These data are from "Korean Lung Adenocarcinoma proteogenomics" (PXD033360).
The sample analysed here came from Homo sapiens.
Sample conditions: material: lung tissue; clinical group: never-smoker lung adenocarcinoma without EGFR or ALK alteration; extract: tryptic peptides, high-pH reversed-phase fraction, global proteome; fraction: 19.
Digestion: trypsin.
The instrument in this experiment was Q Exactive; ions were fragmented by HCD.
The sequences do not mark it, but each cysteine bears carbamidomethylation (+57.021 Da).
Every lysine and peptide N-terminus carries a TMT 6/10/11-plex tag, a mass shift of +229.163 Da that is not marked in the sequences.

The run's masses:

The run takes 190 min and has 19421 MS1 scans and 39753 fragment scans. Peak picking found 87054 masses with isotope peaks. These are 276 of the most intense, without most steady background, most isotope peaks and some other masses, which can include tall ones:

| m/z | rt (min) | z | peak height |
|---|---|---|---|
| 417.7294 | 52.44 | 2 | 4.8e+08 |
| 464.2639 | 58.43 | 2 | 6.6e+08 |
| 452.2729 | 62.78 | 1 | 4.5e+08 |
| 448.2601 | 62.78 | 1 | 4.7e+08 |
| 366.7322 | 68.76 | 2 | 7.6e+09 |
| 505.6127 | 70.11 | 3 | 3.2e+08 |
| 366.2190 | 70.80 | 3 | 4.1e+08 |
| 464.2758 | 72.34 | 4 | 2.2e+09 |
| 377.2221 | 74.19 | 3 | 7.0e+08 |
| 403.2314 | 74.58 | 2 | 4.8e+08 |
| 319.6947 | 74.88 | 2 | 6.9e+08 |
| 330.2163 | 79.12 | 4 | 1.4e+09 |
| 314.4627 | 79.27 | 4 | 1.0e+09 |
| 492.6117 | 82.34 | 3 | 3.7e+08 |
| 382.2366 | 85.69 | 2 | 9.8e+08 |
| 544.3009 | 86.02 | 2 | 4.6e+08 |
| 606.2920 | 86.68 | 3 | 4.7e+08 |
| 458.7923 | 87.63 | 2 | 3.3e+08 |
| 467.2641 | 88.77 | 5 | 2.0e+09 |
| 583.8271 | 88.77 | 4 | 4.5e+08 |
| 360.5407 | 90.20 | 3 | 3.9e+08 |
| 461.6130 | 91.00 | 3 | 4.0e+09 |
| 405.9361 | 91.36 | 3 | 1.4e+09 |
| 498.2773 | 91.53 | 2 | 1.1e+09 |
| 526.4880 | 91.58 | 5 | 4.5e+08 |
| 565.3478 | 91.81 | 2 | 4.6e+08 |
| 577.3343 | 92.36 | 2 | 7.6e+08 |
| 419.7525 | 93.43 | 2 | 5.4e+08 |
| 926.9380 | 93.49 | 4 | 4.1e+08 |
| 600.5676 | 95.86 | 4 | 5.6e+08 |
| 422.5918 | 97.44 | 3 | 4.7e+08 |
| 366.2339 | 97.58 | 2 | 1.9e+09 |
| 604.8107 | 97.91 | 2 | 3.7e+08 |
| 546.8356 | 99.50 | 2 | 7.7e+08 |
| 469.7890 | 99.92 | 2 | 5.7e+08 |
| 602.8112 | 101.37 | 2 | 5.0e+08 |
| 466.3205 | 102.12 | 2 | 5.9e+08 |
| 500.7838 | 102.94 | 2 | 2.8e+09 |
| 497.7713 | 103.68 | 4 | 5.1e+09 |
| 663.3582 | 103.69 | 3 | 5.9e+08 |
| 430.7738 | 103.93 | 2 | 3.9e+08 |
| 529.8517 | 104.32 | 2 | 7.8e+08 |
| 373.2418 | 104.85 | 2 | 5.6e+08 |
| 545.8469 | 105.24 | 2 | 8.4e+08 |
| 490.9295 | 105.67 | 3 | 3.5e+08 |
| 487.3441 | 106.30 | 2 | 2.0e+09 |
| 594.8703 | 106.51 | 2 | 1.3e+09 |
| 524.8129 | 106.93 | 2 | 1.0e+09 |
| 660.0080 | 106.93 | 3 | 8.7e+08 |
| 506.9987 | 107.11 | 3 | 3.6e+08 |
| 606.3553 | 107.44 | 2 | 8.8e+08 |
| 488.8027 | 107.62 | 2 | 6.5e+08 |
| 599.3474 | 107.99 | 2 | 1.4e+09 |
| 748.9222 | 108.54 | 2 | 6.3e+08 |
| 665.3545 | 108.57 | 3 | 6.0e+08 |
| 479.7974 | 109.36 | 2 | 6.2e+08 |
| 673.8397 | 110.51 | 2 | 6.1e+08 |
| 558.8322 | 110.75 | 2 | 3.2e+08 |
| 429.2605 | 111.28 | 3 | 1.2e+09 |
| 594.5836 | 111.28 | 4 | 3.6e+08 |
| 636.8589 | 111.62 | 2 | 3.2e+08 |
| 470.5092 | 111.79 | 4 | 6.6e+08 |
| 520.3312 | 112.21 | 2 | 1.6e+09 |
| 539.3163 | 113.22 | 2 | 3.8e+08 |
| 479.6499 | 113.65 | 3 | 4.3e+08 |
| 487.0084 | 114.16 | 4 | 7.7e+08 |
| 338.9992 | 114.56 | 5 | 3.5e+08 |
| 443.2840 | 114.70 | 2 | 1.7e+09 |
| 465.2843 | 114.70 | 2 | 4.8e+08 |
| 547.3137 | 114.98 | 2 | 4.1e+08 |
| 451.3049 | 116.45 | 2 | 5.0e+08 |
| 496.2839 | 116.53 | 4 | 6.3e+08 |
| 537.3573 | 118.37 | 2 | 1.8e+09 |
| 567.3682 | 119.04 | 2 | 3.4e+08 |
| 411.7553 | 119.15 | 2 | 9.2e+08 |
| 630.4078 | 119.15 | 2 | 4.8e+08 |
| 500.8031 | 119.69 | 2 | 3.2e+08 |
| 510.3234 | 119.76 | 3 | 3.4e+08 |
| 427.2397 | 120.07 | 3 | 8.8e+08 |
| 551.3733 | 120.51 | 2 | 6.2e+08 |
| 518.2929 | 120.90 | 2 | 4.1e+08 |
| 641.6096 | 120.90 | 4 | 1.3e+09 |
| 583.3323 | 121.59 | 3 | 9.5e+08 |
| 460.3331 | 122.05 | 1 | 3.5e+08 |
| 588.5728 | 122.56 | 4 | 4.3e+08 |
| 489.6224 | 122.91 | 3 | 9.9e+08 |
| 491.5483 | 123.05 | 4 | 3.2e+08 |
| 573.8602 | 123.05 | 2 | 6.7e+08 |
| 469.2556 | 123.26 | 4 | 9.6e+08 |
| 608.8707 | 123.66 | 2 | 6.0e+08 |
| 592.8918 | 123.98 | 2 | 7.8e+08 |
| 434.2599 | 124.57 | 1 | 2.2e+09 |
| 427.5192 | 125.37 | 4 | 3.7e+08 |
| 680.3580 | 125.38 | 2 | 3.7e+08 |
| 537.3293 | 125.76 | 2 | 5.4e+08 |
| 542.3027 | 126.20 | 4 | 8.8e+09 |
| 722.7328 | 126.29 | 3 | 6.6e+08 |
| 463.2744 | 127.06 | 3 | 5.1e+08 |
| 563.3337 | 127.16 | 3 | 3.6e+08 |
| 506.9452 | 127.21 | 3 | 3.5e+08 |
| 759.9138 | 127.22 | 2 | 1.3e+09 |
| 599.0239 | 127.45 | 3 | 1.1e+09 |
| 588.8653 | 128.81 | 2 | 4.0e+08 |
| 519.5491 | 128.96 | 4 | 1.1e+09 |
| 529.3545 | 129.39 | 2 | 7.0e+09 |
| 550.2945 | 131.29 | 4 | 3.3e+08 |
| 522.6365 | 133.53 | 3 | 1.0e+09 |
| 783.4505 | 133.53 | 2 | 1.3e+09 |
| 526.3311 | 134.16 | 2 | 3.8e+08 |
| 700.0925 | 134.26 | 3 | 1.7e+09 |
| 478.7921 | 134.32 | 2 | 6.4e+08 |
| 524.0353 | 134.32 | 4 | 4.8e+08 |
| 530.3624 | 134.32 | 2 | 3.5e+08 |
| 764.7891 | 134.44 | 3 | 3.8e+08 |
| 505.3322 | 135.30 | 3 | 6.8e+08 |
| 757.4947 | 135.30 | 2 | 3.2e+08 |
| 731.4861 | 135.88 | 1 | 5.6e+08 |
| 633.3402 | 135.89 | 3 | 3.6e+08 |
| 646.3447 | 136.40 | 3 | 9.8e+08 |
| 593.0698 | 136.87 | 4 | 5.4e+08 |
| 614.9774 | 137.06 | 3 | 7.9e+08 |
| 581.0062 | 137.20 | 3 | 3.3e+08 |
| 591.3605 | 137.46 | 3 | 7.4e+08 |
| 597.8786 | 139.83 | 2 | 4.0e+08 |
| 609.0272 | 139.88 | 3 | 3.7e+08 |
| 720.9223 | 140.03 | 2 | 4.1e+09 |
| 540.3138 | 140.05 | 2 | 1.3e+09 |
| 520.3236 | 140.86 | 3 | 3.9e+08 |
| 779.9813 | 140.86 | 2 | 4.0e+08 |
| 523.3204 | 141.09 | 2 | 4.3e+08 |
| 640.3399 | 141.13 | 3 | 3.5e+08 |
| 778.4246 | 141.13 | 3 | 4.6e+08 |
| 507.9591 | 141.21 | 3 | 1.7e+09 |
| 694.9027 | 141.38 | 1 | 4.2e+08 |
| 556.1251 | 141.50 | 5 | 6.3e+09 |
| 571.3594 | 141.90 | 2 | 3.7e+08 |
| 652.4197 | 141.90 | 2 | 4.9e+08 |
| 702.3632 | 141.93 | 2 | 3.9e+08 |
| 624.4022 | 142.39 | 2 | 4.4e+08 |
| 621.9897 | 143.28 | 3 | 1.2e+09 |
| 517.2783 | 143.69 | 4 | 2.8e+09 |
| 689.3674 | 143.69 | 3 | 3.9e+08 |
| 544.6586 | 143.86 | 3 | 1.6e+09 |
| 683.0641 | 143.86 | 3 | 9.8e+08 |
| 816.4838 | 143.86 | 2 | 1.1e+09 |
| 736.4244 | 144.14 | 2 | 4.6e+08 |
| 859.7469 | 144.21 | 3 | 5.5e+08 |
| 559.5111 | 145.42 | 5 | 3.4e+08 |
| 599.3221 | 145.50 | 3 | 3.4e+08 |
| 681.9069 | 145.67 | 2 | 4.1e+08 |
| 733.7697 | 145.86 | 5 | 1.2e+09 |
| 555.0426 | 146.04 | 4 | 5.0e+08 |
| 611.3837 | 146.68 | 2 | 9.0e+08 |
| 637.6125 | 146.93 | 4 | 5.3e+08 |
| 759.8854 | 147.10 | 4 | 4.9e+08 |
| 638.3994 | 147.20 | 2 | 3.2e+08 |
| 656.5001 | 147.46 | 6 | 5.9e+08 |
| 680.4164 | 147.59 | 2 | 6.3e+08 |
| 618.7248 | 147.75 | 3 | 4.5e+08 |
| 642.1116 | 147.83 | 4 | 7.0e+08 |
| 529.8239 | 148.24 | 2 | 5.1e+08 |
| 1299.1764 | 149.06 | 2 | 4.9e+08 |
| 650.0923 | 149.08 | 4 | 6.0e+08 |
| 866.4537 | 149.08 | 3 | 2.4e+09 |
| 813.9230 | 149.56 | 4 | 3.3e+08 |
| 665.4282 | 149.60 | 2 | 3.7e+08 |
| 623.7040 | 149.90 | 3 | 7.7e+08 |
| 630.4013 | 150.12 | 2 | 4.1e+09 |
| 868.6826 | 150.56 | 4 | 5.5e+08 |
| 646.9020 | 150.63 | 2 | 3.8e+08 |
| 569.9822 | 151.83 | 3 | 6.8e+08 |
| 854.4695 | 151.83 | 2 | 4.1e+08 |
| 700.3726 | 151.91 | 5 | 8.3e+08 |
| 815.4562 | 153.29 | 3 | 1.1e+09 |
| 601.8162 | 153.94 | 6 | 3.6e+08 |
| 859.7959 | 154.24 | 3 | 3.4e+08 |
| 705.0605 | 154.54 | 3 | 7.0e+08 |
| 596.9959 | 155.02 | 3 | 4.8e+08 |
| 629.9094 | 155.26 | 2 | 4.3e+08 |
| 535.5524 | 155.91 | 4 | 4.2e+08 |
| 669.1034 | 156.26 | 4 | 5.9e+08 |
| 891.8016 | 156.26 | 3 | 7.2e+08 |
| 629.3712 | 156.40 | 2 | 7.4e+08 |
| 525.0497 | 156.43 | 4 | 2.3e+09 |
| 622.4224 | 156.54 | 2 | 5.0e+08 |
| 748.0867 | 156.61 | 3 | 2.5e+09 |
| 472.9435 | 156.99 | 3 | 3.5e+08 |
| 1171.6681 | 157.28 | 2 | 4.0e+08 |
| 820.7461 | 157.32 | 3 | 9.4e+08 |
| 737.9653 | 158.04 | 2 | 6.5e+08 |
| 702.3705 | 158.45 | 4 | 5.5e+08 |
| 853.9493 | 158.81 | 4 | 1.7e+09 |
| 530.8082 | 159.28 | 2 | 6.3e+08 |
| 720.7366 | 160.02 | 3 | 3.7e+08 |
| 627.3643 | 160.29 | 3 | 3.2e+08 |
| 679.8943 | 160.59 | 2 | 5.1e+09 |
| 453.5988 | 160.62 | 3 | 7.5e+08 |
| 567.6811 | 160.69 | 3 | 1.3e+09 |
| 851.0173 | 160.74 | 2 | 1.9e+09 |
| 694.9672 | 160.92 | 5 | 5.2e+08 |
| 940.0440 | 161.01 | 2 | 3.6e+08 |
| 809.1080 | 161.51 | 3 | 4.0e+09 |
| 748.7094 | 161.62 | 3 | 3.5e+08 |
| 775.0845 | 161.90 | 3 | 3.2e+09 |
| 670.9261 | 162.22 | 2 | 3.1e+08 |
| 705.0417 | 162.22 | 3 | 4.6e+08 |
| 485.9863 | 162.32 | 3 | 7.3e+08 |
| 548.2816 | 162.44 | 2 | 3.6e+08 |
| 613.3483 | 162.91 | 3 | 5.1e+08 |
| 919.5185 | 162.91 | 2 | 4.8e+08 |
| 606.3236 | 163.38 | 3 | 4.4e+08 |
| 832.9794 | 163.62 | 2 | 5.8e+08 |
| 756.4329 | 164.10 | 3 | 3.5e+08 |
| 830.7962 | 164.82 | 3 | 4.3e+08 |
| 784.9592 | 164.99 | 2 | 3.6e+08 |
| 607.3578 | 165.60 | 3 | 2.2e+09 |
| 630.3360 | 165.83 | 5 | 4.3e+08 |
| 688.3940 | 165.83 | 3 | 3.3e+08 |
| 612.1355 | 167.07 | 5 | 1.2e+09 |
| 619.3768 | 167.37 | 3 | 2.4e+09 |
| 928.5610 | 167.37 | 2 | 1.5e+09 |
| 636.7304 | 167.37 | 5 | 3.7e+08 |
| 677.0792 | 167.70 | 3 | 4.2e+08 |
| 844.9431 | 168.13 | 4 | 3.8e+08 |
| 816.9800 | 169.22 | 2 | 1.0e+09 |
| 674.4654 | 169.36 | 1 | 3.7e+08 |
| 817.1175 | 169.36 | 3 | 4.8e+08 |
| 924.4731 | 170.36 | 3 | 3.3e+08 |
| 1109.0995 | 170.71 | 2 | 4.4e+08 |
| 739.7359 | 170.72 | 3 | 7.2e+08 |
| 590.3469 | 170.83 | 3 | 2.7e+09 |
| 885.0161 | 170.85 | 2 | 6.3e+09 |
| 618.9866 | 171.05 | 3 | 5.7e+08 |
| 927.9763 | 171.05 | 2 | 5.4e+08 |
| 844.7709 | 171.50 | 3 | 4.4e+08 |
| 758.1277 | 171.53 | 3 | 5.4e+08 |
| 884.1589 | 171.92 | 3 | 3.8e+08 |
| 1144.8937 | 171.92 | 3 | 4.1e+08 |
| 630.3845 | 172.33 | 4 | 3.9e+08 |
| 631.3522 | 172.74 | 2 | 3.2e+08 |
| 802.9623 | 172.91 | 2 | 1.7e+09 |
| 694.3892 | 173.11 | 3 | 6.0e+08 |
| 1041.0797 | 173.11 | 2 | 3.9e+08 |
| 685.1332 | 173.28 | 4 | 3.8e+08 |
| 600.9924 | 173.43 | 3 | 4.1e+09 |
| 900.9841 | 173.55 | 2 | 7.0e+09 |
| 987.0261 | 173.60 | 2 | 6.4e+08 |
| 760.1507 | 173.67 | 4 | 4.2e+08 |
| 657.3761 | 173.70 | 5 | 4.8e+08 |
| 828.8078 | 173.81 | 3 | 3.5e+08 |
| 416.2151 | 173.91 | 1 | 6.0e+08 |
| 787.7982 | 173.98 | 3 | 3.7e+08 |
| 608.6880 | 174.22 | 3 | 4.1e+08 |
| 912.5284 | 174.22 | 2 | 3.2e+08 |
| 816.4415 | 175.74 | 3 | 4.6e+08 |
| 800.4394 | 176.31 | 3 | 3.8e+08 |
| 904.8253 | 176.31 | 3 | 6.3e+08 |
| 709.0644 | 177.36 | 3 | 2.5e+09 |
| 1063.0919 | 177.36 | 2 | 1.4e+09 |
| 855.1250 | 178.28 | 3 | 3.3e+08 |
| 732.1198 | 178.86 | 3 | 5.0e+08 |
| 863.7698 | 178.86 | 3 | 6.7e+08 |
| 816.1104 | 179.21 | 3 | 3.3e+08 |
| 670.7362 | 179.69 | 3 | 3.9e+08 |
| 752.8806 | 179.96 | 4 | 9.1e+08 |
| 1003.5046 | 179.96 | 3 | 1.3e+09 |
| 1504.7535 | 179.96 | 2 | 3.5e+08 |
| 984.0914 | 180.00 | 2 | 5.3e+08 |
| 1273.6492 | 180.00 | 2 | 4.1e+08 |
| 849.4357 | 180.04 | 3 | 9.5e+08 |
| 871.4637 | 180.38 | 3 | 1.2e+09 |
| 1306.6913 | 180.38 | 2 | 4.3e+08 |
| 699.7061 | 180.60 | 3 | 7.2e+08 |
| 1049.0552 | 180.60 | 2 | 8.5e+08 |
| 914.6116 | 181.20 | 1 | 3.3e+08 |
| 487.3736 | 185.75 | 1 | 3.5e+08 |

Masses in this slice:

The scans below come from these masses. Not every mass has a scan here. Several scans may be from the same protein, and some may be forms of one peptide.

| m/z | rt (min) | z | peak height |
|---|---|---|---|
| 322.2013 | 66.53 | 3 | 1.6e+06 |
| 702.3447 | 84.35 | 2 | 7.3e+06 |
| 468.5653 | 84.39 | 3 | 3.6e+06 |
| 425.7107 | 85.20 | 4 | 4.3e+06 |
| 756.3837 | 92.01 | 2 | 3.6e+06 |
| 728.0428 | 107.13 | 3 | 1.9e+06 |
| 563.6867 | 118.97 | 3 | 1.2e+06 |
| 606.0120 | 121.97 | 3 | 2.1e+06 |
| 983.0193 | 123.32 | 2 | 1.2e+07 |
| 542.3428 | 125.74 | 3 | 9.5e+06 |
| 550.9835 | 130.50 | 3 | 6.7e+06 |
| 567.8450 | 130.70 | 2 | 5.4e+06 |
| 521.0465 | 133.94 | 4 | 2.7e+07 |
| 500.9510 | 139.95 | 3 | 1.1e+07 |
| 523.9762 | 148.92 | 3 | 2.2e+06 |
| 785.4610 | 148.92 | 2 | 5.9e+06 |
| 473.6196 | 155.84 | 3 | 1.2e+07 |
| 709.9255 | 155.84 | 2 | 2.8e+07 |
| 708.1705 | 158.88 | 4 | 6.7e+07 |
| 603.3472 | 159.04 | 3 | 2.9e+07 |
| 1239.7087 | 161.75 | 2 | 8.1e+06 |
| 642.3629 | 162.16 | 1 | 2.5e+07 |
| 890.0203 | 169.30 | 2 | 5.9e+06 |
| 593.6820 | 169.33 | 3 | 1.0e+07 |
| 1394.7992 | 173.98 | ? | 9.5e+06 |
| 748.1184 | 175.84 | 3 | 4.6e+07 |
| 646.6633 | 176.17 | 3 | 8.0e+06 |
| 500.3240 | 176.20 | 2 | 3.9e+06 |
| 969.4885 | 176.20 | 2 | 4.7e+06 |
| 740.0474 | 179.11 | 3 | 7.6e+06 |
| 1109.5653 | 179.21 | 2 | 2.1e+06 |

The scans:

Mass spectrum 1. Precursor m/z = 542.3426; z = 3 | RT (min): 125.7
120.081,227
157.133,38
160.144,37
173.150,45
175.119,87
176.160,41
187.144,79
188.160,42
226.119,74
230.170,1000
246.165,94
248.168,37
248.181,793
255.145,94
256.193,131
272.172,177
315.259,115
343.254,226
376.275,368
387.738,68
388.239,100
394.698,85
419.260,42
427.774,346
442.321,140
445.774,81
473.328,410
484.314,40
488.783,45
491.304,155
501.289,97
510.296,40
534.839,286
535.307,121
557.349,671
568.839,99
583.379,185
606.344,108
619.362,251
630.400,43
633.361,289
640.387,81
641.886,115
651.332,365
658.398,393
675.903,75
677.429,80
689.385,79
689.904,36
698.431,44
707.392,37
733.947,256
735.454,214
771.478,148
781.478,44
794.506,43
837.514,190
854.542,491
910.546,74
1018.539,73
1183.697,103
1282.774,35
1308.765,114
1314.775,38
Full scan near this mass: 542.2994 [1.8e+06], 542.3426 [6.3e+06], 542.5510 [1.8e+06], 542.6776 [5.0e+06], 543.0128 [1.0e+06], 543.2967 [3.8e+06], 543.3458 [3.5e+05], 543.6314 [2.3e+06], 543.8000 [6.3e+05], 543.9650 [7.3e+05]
Ion assignments: tag ion 230.170; b3 557.349; y5 854.542; b4 658.398; y5^2+ 427.774; y7^2+ 534.839; b1 343.254; y5-NH3 837.514; int PQK 583.379; y2 272.172; b5 771.478; b2 442.321; y9^2+ 641.886; a1 315.259; y8 1183.697; y2-NH3 255.145; y1 175.119; b4-H2O 640.387; b8^2+ 677.429; a4 630.400; y5-NH3^2+ 419.260; y6^2+ 484.314; y9 1282.774
Best candidate: LVDTLPQKPR (0.99)

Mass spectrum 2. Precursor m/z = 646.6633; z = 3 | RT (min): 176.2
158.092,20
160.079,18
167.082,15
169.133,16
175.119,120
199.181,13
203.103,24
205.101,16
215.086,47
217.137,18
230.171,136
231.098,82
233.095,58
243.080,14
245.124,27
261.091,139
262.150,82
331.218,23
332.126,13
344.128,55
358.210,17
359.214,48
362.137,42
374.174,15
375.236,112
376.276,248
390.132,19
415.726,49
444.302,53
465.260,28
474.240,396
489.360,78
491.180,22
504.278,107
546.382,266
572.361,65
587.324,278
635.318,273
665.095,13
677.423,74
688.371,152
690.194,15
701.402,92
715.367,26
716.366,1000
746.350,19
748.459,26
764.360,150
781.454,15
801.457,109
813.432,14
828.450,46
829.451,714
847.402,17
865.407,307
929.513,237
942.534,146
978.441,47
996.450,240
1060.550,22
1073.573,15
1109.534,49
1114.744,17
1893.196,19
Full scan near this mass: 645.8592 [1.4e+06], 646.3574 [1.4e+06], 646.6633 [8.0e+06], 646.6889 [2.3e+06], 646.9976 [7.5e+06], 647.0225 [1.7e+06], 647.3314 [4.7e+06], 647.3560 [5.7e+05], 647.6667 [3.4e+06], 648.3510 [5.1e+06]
Ion assignments: b4 716.366; b5 829.451; b2 474.240; y7 865.407; b3 587.324; y5 635.318; y8 996.450; a4 688.371; y6 764.360; b6 942.534; int EM 261.091; tag ion 230.171; y1 175.119; y3 375.236; a5 801.457; y4 504.278; int TE 231.098; y2 262.150; int MT 233.095; int MTE-H2O 344.128; y9 1109.534; b1 359.214; y8-H2O 978.441; int MT-H2O 215.086; int MTE 362.137; y2-NH3 245.124; int TE-CO 203.103; a1 331.218; int TEME 491.180; y1-NH3 158.092; y6-H2O 746.350; int EME 390.132; y7-H2O 847.402; y3-NH3 358.210; int MT-CO 205.101; b7 1073.573; y6-NH3^2+ 374.174; int EM-H2O 243.080
Best candidate: EDLELIMTEMEISR (0.99)

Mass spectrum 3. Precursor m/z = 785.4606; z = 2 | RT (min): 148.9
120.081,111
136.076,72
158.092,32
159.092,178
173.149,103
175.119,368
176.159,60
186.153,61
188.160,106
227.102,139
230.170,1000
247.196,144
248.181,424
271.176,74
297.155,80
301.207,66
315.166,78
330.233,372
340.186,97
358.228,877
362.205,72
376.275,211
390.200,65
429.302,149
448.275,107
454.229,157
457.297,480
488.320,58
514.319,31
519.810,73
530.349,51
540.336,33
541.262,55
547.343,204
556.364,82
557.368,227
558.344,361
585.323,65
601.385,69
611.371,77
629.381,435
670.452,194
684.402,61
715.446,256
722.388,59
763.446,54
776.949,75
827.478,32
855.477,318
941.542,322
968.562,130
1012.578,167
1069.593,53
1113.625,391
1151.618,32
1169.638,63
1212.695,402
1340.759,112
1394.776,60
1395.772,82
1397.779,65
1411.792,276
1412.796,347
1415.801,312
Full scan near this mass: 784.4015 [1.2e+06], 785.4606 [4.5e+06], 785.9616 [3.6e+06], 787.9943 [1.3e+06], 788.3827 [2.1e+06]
Ion assignments: tag ion 230.170; b1 358.228; b2 457.297; b4 629.381; y11 1212.695; y10 1113.625; a1 330.233; y1 175.119; b3 558.344; y8 941.542; b6 855.477; y6 715.446; y9 1012.578; int PELN 454.229; a2 429.302; int PE 227.102; b7 968.562; int PEL 340.186; int LNS-H2O 297.155; int LNS 315.166; b4-H2O 611.371; precursor-NH3^2+ 776.949; y2-NH3 271.176; a4 601.385; b9 1169.638; y4 488.320; int PELNS 541.262; a3 530.349; b3-H2O 540.336; a6 827.478; y1-NH3 158.092; b9-H2O 1151.618
Best candidate: QVTAPELNSIIR (0.99)

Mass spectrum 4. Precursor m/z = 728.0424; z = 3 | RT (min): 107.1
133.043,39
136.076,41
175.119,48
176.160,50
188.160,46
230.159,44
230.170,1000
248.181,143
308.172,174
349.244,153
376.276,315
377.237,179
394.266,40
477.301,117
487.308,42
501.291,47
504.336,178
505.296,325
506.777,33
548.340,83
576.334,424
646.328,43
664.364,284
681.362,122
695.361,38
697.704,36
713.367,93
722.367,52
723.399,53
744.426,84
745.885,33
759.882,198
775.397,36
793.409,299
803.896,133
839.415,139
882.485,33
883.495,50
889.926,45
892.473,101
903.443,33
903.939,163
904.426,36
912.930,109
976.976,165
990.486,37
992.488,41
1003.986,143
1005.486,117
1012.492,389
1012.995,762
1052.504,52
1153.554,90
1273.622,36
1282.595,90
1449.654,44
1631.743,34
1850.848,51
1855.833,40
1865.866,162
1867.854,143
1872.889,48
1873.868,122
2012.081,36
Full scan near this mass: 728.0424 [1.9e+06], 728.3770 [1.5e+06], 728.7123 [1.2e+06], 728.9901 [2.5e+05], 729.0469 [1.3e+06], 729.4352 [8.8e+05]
Ion assignments: tag ion 230.170; b3 576.334; b2 505.296; y1 376.276; y4 793.409; y3 664.364; b11^2+ 759.882; b1 377.237; y2 504.336; a1 349.244; y12^2+ 839.415; y11^2+ 803.896; a2 477.301; y5 892.473; y8 1282.595; y7 1153.554; b5 744.426; a3 548.340; precursor-NH3^3+ 722.367; y6 1052.504; b6-NH3 883.495; y2-NH3 487.308; C(cam) immonium 133.043; b10^2+ 695.361; b9-NH3 1273.622; y4-H2O 775.397; b7-NH3^2+ 506.777; y13^2+ 903.443
Best candidate: FQAPARETCVECQK (0.99)

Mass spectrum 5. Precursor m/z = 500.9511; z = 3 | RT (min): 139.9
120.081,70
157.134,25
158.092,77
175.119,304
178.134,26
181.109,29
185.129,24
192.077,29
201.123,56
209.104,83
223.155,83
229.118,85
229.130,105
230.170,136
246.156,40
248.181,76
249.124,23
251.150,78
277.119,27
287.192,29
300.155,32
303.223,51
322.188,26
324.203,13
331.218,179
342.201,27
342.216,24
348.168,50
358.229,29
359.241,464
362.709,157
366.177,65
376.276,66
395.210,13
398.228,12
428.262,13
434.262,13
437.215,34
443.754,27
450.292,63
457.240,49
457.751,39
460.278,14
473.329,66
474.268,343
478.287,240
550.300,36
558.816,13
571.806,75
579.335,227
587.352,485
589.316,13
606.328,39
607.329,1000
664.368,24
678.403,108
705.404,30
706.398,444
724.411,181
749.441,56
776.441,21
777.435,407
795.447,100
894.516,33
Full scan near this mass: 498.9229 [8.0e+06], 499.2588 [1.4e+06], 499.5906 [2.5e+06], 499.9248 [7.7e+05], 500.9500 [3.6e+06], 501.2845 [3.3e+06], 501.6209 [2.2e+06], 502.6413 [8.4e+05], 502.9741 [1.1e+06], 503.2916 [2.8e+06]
Ion assignments: b3 607.329; y5 587.352; y3 359.241; b4 706.398; b5 777.435; y4 474.268; y1 175.119; b2 478.287; a3 579.335; y6 724.411; b1 331.218; y6^2+ 362.709; tag ion 230.170; a4 678.403; y2-NH3 229.130; y7 795.447; int EV 229.118; int AH 209.104; int HL-CO 223.155; int HL 251.150; y1-NH3 158.092; b8^2+ 571.806; F immonium 120.081; int HLD 366.177; a2 450.292; a5 749.441; int EV-CO 201.123; a1 303.223; y4-NH3 457.240; y2 246.156; b6^2+ 457.751; int EVAH 437.215; y8 894.516; int EVA 300.155; int AH-CO 181.109; int LDL 342.201; int FE 277.119; int AHL 322.188; int LA-CO 157.134; y3-NH3 342.216; int LA 185.129; int FE-CO 249.124; b2-H2O 460.278; b3-H2O 589.316; y7^2+ 398.228
Best candidate: TFEVAHLDLAR (0.99)

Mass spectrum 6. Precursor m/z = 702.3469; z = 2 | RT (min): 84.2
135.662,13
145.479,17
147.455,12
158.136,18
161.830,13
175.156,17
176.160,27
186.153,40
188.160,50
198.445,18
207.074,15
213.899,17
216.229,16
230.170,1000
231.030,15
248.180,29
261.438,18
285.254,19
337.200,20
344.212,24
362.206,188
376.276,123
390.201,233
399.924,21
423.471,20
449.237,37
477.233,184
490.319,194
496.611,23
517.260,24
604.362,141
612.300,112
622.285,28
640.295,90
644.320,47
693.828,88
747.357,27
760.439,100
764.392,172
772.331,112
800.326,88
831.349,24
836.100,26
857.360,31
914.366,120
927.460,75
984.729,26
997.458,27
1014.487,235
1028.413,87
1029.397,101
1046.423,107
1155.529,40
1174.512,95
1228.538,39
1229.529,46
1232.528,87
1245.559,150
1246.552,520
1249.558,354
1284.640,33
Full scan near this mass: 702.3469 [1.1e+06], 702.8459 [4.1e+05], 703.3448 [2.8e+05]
Ion assignments: tag ion 230.170; y6 1014.487; b1 390.201; y2 490.319; a1 362.206; b2 477.233; y4 764.392; y3 604.362; y1 376.276; b5 914.366; a3 612.300; a4 772.331; b3 640.295; precursor-NH3^2+ 693.828; b4 800.326; b6 1028.413; y5 927.460; a2 449.237; b3-H2O 622.285; y6-NH3 997.458
Best candidate: CSYCNNK (0.99)

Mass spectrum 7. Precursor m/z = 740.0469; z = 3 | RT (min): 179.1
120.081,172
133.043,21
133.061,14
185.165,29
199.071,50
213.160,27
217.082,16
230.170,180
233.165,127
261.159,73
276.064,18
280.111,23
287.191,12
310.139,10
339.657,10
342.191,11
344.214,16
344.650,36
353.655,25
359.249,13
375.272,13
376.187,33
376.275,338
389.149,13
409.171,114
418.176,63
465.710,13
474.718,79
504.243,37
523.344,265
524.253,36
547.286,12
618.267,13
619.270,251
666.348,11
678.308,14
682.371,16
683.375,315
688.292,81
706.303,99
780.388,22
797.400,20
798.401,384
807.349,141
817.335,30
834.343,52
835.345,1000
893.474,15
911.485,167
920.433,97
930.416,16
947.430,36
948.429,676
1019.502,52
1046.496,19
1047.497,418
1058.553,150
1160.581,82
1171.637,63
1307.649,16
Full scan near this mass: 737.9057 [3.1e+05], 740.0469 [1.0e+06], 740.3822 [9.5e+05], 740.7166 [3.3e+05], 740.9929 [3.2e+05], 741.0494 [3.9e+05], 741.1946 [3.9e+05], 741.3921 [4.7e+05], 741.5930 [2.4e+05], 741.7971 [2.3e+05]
Ion assignments: b6 835.345; b7 948.429; b8 1047.497; y4 798.401; y1 376.275; y3 683.375; y2 523.344; b4 619.270; tag ion 230.170; F immonium 120.081; y5 911.485; y6 1058.553; a6 807.349; int IF-CO 233.165; b5 706.303; a7 920.433; b9 1160.581; b5-H2O 688.292; int IF 261.159; y7 1171.637; a8 1019.502; int SE-H2O 199.071; b3 504.243; int FLD 376.187; b6-H2O 817.335; int LV-CO 185.165; int LV 213.160; y4-H2O 780.388; C(cam) immonium 133.043; int CD 276.064; b2 344.214; b10 1307.649; int SE 217.082; b7-H2O 930.416; y5-H2O 893.474; a5 678.308; int LDC 389.149; y1-NH3 359.249; b1 287.191; y3^2+ 342.191; y3-NH3 666.348
Best candidate: GGCDSELVIFLDCFK (0.99)

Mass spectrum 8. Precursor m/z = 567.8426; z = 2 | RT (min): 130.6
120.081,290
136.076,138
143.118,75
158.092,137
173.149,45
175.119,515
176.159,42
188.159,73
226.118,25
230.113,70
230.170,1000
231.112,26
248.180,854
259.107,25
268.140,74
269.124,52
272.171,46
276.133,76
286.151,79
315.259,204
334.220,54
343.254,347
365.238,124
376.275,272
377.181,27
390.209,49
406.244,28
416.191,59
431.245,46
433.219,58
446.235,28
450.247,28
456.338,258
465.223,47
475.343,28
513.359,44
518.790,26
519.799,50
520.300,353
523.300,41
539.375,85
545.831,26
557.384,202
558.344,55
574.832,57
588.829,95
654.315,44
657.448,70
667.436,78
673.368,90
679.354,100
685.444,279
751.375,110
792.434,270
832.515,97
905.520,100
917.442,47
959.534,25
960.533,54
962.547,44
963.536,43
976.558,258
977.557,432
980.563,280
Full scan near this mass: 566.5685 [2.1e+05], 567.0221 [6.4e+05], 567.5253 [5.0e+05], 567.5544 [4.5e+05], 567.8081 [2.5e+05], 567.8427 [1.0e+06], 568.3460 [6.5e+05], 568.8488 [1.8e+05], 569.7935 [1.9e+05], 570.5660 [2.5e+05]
Ion assignments: tag ion 230.170; y1 175.119; b1 343.254; F immonium 120.081; b4 685.444; y6 792.434; b2 456.338; a1 315.259; b3 557.384; y1-NH3 158.092; y5 679.354; b5 832.515; b3-H2O 539.375; y2-NH3 286.151; b4-H2O 667.436; a4 657.448; y3-NH3 433.219; y3 450.247; int TQF 377.181
Best candidate: IITQFQR (0.99)

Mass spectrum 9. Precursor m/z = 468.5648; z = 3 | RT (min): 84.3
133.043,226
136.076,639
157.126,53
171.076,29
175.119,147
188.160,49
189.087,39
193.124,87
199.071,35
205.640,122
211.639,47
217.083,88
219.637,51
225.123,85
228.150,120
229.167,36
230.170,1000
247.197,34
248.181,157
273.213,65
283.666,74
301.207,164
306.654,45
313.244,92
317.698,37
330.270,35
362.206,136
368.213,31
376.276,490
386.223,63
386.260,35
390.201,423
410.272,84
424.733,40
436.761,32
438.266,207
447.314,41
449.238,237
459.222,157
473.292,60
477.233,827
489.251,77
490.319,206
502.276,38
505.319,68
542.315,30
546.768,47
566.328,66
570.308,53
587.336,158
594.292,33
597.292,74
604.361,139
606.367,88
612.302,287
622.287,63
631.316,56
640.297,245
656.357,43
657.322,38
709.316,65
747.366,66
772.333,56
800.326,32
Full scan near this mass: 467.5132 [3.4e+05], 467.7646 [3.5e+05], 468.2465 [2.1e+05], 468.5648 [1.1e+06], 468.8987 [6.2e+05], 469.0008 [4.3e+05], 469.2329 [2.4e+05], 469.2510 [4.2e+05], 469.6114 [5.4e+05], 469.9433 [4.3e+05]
The same neutral mass as scan 6, in a different charge state and at about the same time. Shared peaks include that scan's b1, b2, b3, b4, y1, y2 and y3.
Ion assignments: tag ion 230.170; b2 477.233; Y immonium 136.076; y1 376.276; b1 390.201; a3 612.302; b3 640.297; a2 449.238; C(cam) immonium 133.043; y2 490.319; y3-NH3 587.336; b2-H2O 459.222; y3 604.361; a1 362.206; y4-NH3 747.366; b3-H2O 622.287; y2-NH3 473.292; a4 772.333; b4 800.326
Best candidate: CSYCNNK (0.99)

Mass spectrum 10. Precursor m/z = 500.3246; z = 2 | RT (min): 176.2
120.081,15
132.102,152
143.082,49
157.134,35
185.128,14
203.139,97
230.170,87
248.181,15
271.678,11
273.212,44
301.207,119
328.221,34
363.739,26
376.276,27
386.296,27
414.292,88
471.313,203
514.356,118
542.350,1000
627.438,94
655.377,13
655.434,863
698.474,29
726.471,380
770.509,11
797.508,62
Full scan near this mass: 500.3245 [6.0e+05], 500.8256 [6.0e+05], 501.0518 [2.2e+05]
Ion assignments: b4 542.350; b5 655.434; b6 726.471; b3 471.313; y1 132.102; b1 301.207; a4 514.356; y2 203.139; a5 627.438; b2 414.292; tag ion 230.170; b7 797.508; int AA 143.082; a1 273.212; a6 698.474; a2 386.296; y2-H2O 185.128
Best candidate: ALGALAAAL (0.99)

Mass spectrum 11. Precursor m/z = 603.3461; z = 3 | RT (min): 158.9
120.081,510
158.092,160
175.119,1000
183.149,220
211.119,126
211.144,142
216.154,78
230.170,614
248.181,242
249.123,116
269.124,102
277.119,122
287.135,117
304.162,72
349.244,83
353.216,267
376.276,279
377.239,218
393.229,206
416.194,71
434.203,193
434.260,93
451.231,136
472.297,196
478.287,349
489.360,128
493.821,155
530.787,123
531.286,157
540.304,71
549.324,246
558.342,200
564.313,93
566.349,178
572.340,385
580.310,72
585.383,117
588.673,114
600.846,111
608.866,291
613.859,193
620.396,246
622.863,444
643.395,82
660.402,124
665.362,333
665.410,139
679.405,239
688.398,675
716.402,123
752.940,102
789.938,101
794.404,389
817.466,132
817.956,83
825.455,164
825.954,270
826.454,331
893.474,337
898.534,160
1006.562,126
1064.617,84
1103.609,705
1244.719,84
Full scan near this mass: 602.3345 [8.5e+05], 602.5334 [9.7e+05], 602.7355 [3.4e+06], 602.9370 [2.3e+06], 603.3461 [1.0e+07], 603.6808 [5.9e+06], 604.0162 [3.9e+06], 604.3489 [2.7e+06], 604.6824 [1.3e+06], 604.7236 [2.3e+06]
Ion assignments: y1 175.119; y9 1103.609; b4-NH3 688.398; tag ion 230.170; F immonium 120.081; b9^2+ 622.863; y6 794.404; b8^2+ 572.340; b2 478.287; y7 893.474; y5 665.362; b4^2+ 353.216; b3 549.324; b10^2+ 679.405; int PL-CO 183.149; b1 377.239; b5-NH3^2+ 393.229; y3-NH3 434.203; b9-H2O^2+ 613.859; b6-NH3 898.534; y1-NH3 158.092; int PL 211.144; y3 451.231; b12^2+ 817.466; y8 1006.562; y12^2+ 716.402; int FE 277.119; y2-NH3 287.135; int FE-CO 249.123; b11^2+ 752.940; y4 564.313; b9 1244.719; a1 349.244; y2 304.162; int PLVET 540.304
Best candidate: FTARPLVETIFER (0.99)

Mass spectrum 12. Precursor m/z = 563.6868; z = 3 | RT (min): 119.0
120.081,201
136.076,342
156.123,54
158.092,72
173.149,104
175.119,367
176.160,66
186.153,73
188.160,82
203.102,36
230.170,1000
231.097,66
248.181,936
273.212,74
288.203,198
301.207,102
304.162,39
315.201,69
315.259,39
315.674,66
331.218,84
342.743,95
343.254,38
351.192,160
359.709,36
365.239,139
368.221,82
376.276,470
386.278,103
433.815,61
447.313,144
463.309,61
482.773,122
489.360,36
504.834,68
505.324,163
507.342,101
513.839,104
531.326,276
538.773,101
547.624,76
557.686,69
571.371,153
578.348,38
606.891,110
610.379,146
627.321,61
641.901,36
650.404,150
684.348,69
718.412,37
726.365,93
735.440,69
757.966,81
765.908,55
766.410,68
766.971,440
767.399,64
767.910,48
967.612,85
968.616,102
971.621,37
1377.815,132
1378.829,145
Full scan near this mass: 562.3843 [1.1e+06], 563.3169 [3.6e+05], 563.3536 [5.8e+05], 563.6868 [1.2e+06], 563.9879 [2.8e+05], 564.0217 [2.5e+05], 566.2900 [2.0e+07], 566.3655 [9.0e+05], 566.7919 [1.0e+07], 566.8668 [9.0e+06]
Ion assignments: tag ion 230.170; y1 175.119; y2 288.203; b9^2+ 757.966; y1-NH3 158.092; precursor-H2O^3+ 557.686; b4-NH3^2+ 463.309; a1 315.259; b1 343.254
Best candidate: IKLESERSLR (0.45); or AIKIEQASLTR at M+1 (0.15)
The evidence is split between these peptides.

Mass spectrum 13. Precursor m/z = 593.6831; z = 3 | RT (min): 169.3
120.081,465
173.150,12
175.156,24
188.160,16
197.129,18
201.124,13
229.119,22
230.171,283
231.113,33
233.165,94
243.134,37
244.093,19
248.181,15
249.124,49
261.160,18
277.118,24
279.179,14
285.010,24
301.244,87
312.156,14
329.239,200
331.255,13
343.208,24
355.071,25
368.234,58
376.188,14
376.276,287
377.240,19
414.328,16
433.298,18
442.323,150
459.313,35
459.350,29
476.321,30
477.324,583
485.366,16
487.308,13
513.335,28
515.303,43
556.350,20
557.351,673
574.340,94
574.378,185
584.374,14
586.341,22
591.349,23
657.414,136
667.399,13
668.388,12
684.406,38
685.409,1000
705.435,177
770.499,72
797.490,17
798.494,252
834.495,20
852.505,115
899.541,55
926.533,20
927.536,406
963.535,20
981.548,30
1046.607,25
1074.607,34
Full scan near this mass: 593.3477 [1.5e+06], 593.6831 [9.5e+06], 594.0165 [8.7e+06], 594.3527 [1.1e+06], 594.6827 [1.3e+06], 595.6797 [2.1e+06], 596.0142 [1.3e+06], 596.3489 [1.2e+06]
Ion assignments: b4 685.409; b3 557.351; y2 477.324; F immonium 120.081; b6 927.536; y1 376.276; tag ion 230.171; b5 798.494; b1 329.239; y4 705.435; b2 442.323; a4 657.414; y5 852.505; int FL-CO 233.165; y3-H2O 574.340; a1 301.244; a5 770.499; a6 899.541; int EF-CO 249.124; int IE 243.134; y2-H2O 459.313; b7 1074.607; y6 981.548; a7 1046.607; int EF 277.118; int LD 229.119; y6-H2O 963.535; y5-H2O 834.495; int DQ 244.093; int FL 261.160; a2 414.328; int FLD 376.188; b4-H2O 667.399; int LD-CO 201.124; b4-NH3 668.388
Best candidate: VLDQIEFLDTK (0.99)

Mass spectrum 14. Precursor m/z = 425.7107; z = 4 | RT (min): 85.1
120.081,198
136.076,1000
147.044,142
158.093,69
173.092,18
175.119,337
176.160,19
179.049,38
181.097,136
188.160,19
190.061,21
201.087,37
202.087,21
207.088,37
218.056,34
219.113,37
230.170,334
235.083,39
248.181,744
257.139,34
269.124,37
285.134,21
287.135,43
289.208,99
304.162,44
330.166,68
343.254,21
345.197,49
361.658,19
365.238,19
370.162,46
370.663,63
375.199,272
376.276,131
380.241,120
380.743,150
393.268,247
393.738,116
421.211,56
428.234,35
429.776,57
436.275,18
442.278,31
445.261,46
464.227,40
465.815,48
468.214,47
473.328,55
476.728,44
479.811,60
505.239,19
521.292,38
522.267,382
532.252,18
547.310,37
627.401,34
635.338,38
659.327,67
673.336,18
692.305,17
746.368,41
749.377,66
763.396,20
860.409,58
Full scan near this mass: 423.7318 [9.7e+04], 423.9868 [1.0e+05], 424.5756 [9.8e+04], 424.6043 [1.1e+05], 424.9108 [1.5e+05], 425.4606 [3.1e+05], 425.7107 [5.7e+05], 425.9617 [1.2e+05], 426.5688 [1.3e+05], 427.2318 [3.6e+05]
Ion assignments: Y immonium 136.076; y4 522.267; y1 175.119; tag ion 230.170; y3 375.199; F immonium 120.081; y1-NH3 158.093; y5^2+ 330.166; y5 659.327; y2 304.162; y2-NH3 287.135; b2 521.292; int AE 201.087; int FA 219.113; int HF-CO 257.139; int HF 285.134; y4-NH3 505.239; a1 365.238; int AE-CO 173.092
Best candidate: YQSFGNNHFAER at M+1 (0.98)

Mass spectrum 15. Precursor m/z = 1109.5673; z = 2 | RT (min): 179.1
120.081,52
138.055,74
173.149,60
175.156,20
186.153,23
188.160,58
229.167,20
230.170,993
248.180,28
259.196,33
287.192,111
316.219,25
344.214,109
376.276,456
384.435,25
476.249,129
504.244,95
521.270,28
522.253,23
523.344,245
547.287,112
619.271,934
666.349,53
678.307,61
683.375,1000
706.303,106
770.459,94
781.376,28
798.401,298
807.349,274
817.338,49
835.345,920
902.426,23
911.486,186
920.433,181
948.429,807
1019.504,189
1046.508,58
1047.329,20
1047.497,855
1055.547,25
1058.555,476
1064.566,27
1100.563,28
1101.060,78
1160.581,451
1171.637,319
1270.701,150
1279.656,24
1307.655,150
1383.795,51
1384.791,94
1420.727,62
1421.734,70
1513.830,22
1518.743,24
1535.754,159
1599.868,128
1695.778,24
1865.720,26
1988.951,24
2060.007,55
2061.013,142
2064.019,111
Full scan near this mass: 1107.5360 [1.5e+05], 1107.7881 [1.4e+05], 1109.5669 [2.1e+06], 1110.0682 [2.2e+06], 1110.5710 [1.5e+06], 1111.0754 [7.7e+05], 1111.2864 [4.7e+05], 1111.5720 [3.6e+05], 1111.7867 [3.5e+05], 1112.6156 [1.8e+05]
Same neutral mass as scan 7, in a different charge state and at about the same time. Recurring here: that scan's b10, y1, y2, y3, y4, y5, y6 and y7.
Ion assignments: y3 683.375; tag ion 230.170; b4 619.271; b6 835.345; b8 1047.497; b7 948.429; y6 1058.555; y1 376.276; b9 1160.581; y7 1171.637; y4 798.401; a6 807.349; y2 523.344; a8 1019.504; y5 911.486; a7 920.433; b12 1535.754; b10 1307.655; y8 1270.701; a3 476.249; y11 1599.868; b1 287.192; b2 344.214; b5 706.303; b3 504.244; precursor-NH3^2+ 1101.060; b11 13C 1421.734; b11 1420.727; a5 678.307; y3-NH3 666.349; F immonium 120.081; y9 1383.795; b6-H2O 817.338; a1 259.196; y4-NH3 781.376; precursor-H2O^2+ 1100.563; a2 316.219; a10 1279.656; b13 1695.778
Best candidate: GGCDSELVIFLDCFK (0.99)

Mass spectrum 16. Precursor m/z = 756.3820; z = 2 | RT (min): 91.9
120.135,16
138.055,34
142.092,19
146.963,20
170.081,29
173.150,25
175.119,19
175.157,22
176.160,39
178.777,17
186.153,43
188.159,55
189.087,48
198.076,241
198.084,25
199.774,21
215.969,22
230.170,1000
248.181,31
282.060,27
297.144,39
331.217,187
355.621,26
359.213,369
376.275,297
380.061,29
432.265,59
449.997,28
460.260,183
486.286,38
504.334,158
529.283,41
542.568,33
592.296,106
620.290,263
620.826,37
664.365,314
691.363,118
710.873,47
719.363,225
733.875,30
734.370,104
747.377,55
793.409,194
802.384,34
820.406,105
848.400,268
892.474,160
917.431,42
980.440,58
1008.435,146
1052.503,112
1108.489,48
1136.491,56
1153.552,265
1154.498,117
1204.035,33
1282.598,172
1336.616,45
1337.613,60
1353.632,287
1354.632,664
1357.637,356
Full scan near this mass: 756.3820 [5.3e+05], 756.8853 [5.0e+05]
Against scan 4, the neutral mass is about 670.36 Da lighter. Recurring here: that scan's y1, y2, y3, y4, y5, y6 and y7.
Ion assignments: tag ion 230.170; b1 359.213; y3 664.365; y1 376.275; b5 848.400; y7 1153.552; b3 620.290; b4 719.363; y4 793.409; a1 331.217; b2 460.260; y5 892.474; y2 504.334; b6 1008.435; a4 691.363; y6 1052.503; a3 592.296; a5 820.406; a2 432.265; a6 980.440; b7 1136.491; precursor-H2O^2+ 747.377; a7 1108.489
Best candidate: ETCVECQK (0.99)

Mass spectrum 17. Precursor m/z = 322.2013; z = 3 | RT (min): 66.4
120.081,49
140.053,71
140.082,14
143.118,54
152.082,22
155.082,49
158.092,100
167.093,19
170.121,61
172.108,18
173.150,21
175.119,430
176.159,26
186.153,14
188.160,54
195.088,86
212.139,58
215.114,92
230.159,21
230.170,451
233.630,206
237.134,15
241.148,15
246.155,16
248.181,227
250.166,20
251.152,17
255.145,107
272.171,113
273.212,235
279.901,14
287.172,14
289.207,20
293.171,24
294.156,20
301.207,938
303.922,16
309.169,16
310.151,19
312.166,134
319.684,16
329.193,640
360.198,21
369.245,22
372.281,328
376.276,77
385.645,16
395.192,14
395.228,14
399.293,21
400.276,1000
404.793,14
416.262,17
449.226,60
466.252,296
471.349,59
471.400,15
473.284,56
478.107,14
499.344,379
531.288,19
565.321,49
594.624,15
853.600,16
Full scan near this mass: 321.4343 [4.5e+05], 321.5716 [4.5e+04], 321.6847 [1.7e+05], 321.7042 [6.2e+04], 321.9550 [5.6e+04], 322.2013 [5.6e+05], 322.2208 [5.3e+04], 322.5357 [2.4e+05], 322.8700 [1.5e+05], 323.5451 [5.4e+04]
Ion assignments: b2 400.276; b1 301.207; y3 329.193; tag ion 230.170; y1 175.119; b3 499.344; a2 372.281; y4 466.252; a1 273.212; y4^2+ 233.630; y3-NH3 312.166; y2 272.171; y2-NH3 255.145; y1-NH3 158.092; int HG 195.088; y4-NH3 449.226; a3 471.349; y5 565.321; int GP 155.082; int VHG 294.156; int HG-CO 167.093; int VH 237.134
Best candidate: AVVHGPR (0.99)

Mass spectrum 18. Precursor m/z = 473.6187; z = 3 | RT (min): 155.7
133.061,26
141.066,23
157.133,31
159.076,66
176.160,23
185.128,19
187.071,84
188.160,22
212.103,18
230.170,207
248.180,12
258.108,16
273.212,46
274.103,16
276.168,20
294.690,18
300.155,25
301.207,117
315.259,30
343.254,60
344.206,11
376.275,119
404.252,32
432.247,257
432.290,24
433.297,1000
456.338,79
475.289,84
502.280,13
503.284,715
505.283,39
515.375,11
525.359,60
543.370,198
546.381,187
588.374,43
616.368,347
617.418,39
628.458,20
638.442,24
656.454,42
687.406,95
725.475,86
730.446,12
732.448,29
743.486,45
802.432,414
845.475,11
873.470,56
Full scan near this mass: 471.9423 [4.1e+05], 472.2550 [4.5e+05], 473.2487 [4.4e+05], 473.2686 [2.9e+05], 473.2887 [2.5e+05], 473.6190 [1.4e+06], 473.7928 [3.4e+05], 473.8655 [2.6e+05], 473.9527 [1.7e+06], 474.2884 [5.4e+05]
Ion assignments: y2 433.297; b3 503.284; b6 802.432; b4 616.368; b2 432.247; tag ion 230.170; y3 546.381; y1 376.275; b1 301.207; b5 687.406; int AD 187.071; a3 475.289; int AD-CO 159.076; b7 873.470; a1 273.212; a4 588.374; y4 617.418; a2 404.252; int AI-CO 157.133; y5 732.448; int IAD 300.155; int AI 185.128; int ADA 258.108; a7 845.475
Best candidate: AMAIADALGK (0.99)

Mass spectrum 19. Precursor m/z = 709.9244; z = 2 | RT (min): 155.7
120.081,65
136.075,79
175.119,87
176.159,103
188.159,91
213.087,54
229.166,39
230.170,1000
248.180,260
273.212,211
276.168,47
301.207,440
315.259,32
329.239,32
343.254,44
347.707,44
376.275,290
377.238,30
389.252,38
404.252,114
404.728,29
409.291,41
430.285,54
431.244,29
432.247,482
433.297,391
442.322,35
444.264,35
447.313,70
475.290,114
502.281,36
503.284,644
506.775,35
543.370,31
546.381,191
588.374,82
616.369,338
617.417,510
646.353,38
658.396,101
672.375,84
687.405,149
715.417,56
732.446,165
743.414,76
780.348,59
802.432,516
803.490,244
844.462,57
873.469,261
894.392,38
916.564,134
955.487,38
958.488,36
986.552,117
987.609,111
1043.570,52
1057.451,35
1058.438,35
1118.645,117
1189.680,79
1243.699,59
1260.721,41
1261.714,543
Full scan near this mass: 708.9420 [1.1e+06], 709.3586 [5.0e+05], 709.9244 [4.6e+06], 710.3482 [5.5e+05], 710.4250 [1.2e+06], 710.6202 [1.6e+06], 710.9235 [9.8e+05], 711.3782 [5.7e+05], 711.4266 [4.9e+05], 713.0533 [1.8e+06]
Same neutral mass as scan 18, at another charge and at about the same time. Recurring here: scan 18's b5, b6, b7, y1, y2, y3, y4 and y5.
Ion assignments: tag ion 230.170; b3 503.284; b6 802.432; y4 617.417; b2 432.247; b1 301.207; y2 433.297; b4 616.369; y1 376.275; b7 873.469; a1 273.212; y3 546.381; y5 732.446; b5 687.405; y7 916.564; y9 1118.645; b8 986.552; a3 475.290; a2 404.252; y8 987.609; a4 588.374; y5-NH3 715.417; b9 1043.570
Best candidate: AMAIADALGK (0.99)

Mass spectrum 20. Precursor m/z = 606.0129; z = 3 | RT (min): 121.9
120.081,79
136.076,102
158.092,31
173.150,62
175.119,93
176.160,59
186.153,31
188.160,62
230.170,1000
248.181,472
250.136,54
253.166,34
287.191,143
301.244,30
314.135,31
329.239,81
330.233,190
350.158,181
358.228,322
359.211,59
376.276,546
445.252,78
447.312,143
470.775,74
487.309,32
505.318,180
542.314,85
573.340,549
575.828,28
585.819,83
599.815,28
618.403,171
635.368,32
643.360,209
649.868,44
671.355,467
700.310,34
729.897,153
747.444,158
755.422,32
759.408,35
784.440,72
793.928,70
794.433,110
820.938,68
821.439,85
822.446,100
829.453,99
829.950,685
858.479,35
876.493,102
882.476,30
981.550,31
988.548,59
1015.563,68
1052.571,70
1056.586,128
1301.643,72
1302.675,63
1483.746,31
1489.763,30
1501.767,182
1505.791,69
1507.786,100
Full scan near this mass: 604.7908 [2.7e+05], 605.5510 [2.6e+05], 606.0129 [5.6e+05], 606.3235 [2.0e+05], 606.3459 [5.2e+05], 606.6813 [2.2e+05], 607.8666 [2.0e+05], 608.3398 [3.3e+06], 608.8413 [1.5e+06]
Ion assignments: tag ion 230.170; y7^2+ 573.340; y1 376.276; b5 671.355; b2 358.228; a5 643.360; a2 330.233; y2 505.318; y3 618.403; y4 747.444; y10^2+ 729.897; b1 287.191; y5 876.493; b4 542.314; b7^2+ 470.775; b6 784.440; y6-NH3 1015.563; y5-H2O 858.479; y2^2+ 253.166; y2-H2O 487.309; int PSE 314.135; b9^2+ 599.815
Best candidate: GAPSEIREELEK (0.99)

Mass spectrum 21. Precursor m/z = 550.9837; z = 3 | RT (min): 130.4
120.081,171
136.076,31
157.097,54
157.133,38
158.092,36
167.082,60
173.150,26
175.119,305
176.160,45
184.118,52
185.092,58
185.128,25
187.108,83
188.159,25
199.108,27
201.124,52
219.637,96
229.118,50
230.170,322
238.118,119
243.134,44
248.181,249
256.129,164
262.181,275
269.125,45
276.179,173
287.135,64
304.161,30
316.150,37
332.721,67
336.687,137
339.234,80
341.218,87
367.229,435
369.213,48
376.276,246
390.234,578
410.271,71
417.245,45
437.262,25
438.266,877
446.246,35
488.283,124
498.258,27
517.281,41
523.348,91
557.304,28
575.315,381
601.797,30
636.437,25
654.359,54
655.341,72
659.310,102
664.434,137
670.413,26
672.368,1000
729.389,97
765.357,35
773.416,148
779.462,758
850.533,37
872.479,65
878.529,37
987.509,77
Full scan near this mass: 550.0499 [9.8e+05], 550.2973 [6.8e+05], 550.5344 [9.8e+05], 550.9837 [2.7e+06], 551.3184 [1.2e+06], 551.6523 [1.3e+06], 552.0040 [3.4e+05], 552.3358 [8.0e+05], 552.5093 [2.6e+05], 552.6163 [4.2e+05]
Ion assignments: y6 672.368; b2 438.266; b5 779.462; b5^2+ 390.234; b1 367.229; y5 575.315; tag ion 230.170; y1 175.119; b3^2+ 276.179; int PSA 256.129; y7 773.416; y6^2+ 336.687; b4 664.434; y4 488.283; int PSA-H2O 238.118; b2^2+ 219.637; a1 339.234; y9 987.509; y6-NH3 655.341; a2 410.271; b4^2+ 332.721; y8 872.479; y2-NH3 287.135; int PS-H2O 167.082; int PS 185.092; y6-H2O 654.359; int PS-CO 157.097; b1^2+ 184.118; int VT 201.124; int LD 229.118; int PSAI 369.213; y3 417.245; int IE 243.134; int AL-CO 157.133; b6 878.529; a6 850.533; int DVT 316.150; y1-NH3 158.092; y2 304.161; y5-H2O 557.304; int PSAIE 498.258; int TP 199.108; int AL 185.128; a4 636.437
Best candidate: HALLDVTPSAIER (0.99)

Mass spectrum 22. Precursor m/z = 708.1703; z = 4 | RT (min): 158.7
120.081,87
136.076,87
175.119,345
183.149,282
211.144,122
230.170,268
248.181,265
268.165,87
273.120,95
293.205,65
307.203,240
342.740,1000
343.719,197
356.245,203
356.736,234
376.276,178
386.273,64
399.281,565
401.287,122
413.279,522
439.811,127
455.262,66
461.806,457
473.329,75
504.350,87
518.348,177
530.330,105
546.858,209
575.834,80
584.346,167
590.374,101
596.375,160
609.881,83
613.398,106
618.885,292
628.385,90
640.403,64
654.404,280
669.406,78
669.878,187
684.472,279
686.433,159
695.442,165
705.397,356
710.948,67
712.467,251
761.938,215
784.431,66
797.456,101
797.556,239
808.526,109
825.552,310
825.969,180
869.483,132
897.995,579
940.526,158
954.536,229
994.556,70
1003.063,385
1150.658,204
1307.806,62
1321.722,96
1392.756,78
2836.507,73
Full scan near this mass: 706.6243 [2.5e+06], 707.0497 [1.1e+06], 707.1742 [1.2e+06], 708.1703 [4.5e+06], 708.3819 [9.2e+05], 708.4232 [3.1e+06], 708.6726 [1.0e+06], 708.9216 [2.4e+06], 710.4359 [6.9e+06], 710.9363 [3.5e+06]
Ion assignments: y18^2+ 897.995; b5^2+ 413.279; b6^2+ 461.806; y20^2+ 1003.063; y13^2+ 705.397; y1 175.119; b5 825.552; b10^2+ 618.885; int LP-CO 183.149; b11^2+ 654.404; a4 684.472; tag ion 230.170; b4 712.467; b3^2+ 307.203; a5 797.556; b4^2+ 356.736; y19^2+ 954.536; y14^2+ 761.938; b8^2+ 546.858; y5^2+ 343.719; y12^2+ 669.878; y16^2+ 825.969; b7^2+ 518.348; y10^2+ 584.346; b4-NH3 695.442; b3-NH3 596.375; y5 686.433; y8-NH3 940.526; y17^2+ 869.483; int LP 211.144; y3 401.287; b5-NH3 808.526; b3 613.398; y4 530.330; b9^2+ 590.374; y15^2+ 797.456; y12-NH3 1321.722; int GSGA 273.120; int PLG 268.165; b10-H2O^2+ 609.881; y10-NH3^2+ 575.834; y13-NH3 1392.756; y5-NH3 669.406; y20-NH3^2+ 994.556; b12^2+ 710.948; y6-NH3 784.431; b1 386.273; b11 1307.806
Best candidate: RINVLPLGSGAIAGNPLGVDRELLR (0.99)

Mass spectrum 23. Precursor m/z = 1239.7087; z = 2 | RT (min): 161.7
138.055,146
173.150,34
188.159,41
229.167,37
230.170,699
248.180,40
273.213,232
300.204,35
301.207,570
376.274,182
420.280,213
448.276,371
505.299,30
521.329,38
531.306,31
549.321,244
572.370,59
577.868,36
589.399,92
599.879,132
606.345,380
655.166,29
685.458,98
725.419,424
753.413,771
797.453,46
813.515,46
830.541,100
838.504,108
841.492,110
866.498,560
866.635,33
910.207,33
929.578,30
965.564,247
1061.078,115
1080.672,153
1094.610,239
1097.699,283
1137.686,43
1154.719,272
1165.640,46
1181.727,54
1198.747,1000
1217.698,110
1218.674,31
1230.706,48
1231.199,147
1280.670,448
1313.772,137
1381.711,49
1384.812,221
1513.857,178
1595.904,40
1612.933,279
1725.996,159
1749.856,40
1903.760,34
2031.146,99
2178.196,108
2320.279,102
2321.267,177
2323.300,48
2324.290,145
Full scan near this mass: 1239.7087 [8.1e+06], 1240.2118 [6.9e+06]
Ion assignments: y9 1198.747; b5 753.413; tag ion 230.170; b1 301.207; b6 866.498; b10 1280.670; a5 725.419; b4 606.345; b2 448.276; y8 1097.699; y13 1612.933; b7 965.564; b3 549.321; b8 1094.610; a1 273.213; y11 1384.812; a2 420.280; y1 376.274; y12 1513.857; y14 1725.996; y8-NH3 1080.672; precursor-NH3^2+ 1231.199; y10 1313.772; y9^2+ 599.879; a6 838.504; y18 2178.196; y5 830.541; y17 2031.146; y4-NH3 685.458; y3 589.399; y3-NH3 572.370; y9-NH3 1181.727; b11 1381.711; precursor-H2O^2+ 1230.706; b9 1165.640; y5-NH3 813.515; y13-NH3 1595.904; a3 521.329
Best candidate: AFTGFIVEADTPGIQIGRK (0.99)

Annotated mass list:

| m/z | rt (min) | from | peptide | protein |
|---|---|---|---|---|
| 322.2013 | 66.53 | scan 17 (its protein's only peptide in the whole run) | AVVHGPR | KLF13 (rests on one peptide) |
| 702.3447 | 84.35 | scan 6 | CSYCNNK | LIMA1 |
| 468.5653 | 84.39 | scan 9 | CSYCNNK | LIMA1 |
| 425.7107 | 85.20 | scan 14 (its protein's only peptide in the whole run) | YQSFGNNHFAER at M+1 | UGT1A6 (rests on one peptide) |
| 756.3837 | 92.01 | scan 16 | ETCVECQK | LIMA1 |
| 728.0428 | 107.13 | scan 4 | FQAPARETCVECQK | LIMA1 |
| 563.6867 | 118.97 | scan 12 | IKLESERSLR (only a guess) | - |
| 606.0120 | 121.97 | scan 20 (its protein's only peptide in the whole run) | GAPSEIREELEK | DIPK1A (rests on one peptide) |
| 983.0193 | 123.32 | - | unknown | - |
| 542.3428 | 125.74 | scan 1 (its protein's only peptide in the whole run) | LVDTLPQKPR | SCGB1A1 (rests on one peptide) |
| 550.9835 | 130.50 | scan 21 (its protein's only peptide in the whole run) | HALLDVTPSAIER | TJP3 (rests on one peptide) |
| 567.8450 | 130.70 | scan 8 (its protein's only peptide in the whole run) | IITQFQR | APAF1 (rests on one peptide) |
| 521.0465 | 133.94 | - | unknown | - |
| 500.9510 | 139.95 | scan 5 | TFEVAHLDLAR | IFIT1 |
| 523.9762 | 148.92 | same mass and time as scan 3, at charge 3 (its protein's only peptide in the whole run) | QVTAPELNSIIR | TLE5 (rests on one peptide) |
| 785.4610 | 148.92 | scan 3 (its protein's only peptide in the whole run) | QVTAPELNSIIR | TLE5 (rests on one peptide) |
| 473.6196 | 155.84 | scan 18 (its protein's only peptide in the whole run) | AMAIADALGK | UGT1A6 (or a close relative) (rests on one peptide) |
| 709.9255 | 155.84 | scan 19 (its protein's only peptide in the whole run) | AMAIADALGK | UGT1A6 (or a close relative) (rests on one peptide) |
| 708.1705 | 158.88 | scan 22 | RINVLPLGSGAIAGNPLGVDRELLR | ASL |
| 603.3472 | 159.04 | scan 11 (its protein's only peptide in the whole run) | FTARPLVETIFER | KIF2A (rests on one peptide) |
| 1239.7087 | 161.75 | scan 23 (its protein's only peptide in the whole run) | AFTGFIVEADTPGIQIGRK | ACADM (rests on one peptide) |
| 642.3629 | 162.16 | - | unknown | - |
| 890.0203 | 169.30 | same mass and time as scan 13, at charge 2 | VLDQIEFLDTK | IFIT1 |
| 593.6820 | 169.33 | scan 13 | VLDQIEFLDTK | IFIT1 |
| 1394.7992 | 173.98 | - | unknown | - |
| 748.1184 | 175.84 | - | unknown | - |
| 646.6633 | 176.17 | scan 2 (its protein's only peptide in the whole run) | EDLELIMTEMEISR | HYPK (rests on one peptide) |
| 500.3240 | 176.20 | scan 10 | ALGALAAAL | OAS3 |
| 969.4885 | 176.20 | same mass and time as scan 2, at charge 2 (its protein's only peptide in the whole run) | EDLELIMTEMEISR | HYPK (rests on one peptide) |
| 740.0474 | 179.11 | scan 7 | GGCDSELVIFLDCFK | OAS3 |
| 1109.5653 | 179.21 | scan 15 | GGCDSELVIFLDCFK | OAS3 |

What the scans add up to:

- Scans 4, 6, 9 and 16: 3 peptides of LIM domain and actin-binding protein 1 (LIMA1, Q9UHB6). These scans cover residues 382-395 and 417-423 of its 759 residues.
- Scans 5 and 13: 2 peptides of Antiviral innate immune response effector IFIT1 (IFIT1, P09914). These scans cover residues 39-49 and 338-348 of its 478 residues.
- Scans 7, 10 and 15: 2 peptides of 2'-5'-oligoadenylate synthase 3 (OAS3, Q9Y6K5). These scans cover residues 32-40 and 71-85 of its 1087 residues.
- Scans 14, 18 and 19: 2 peptides of UDP-glucuronosyltransferase 1A6 (UGT1A6, P19224). These scans cover residues 91-102 and 318-327 of its 532 residues. 1 of the peptides could also come from a close relative.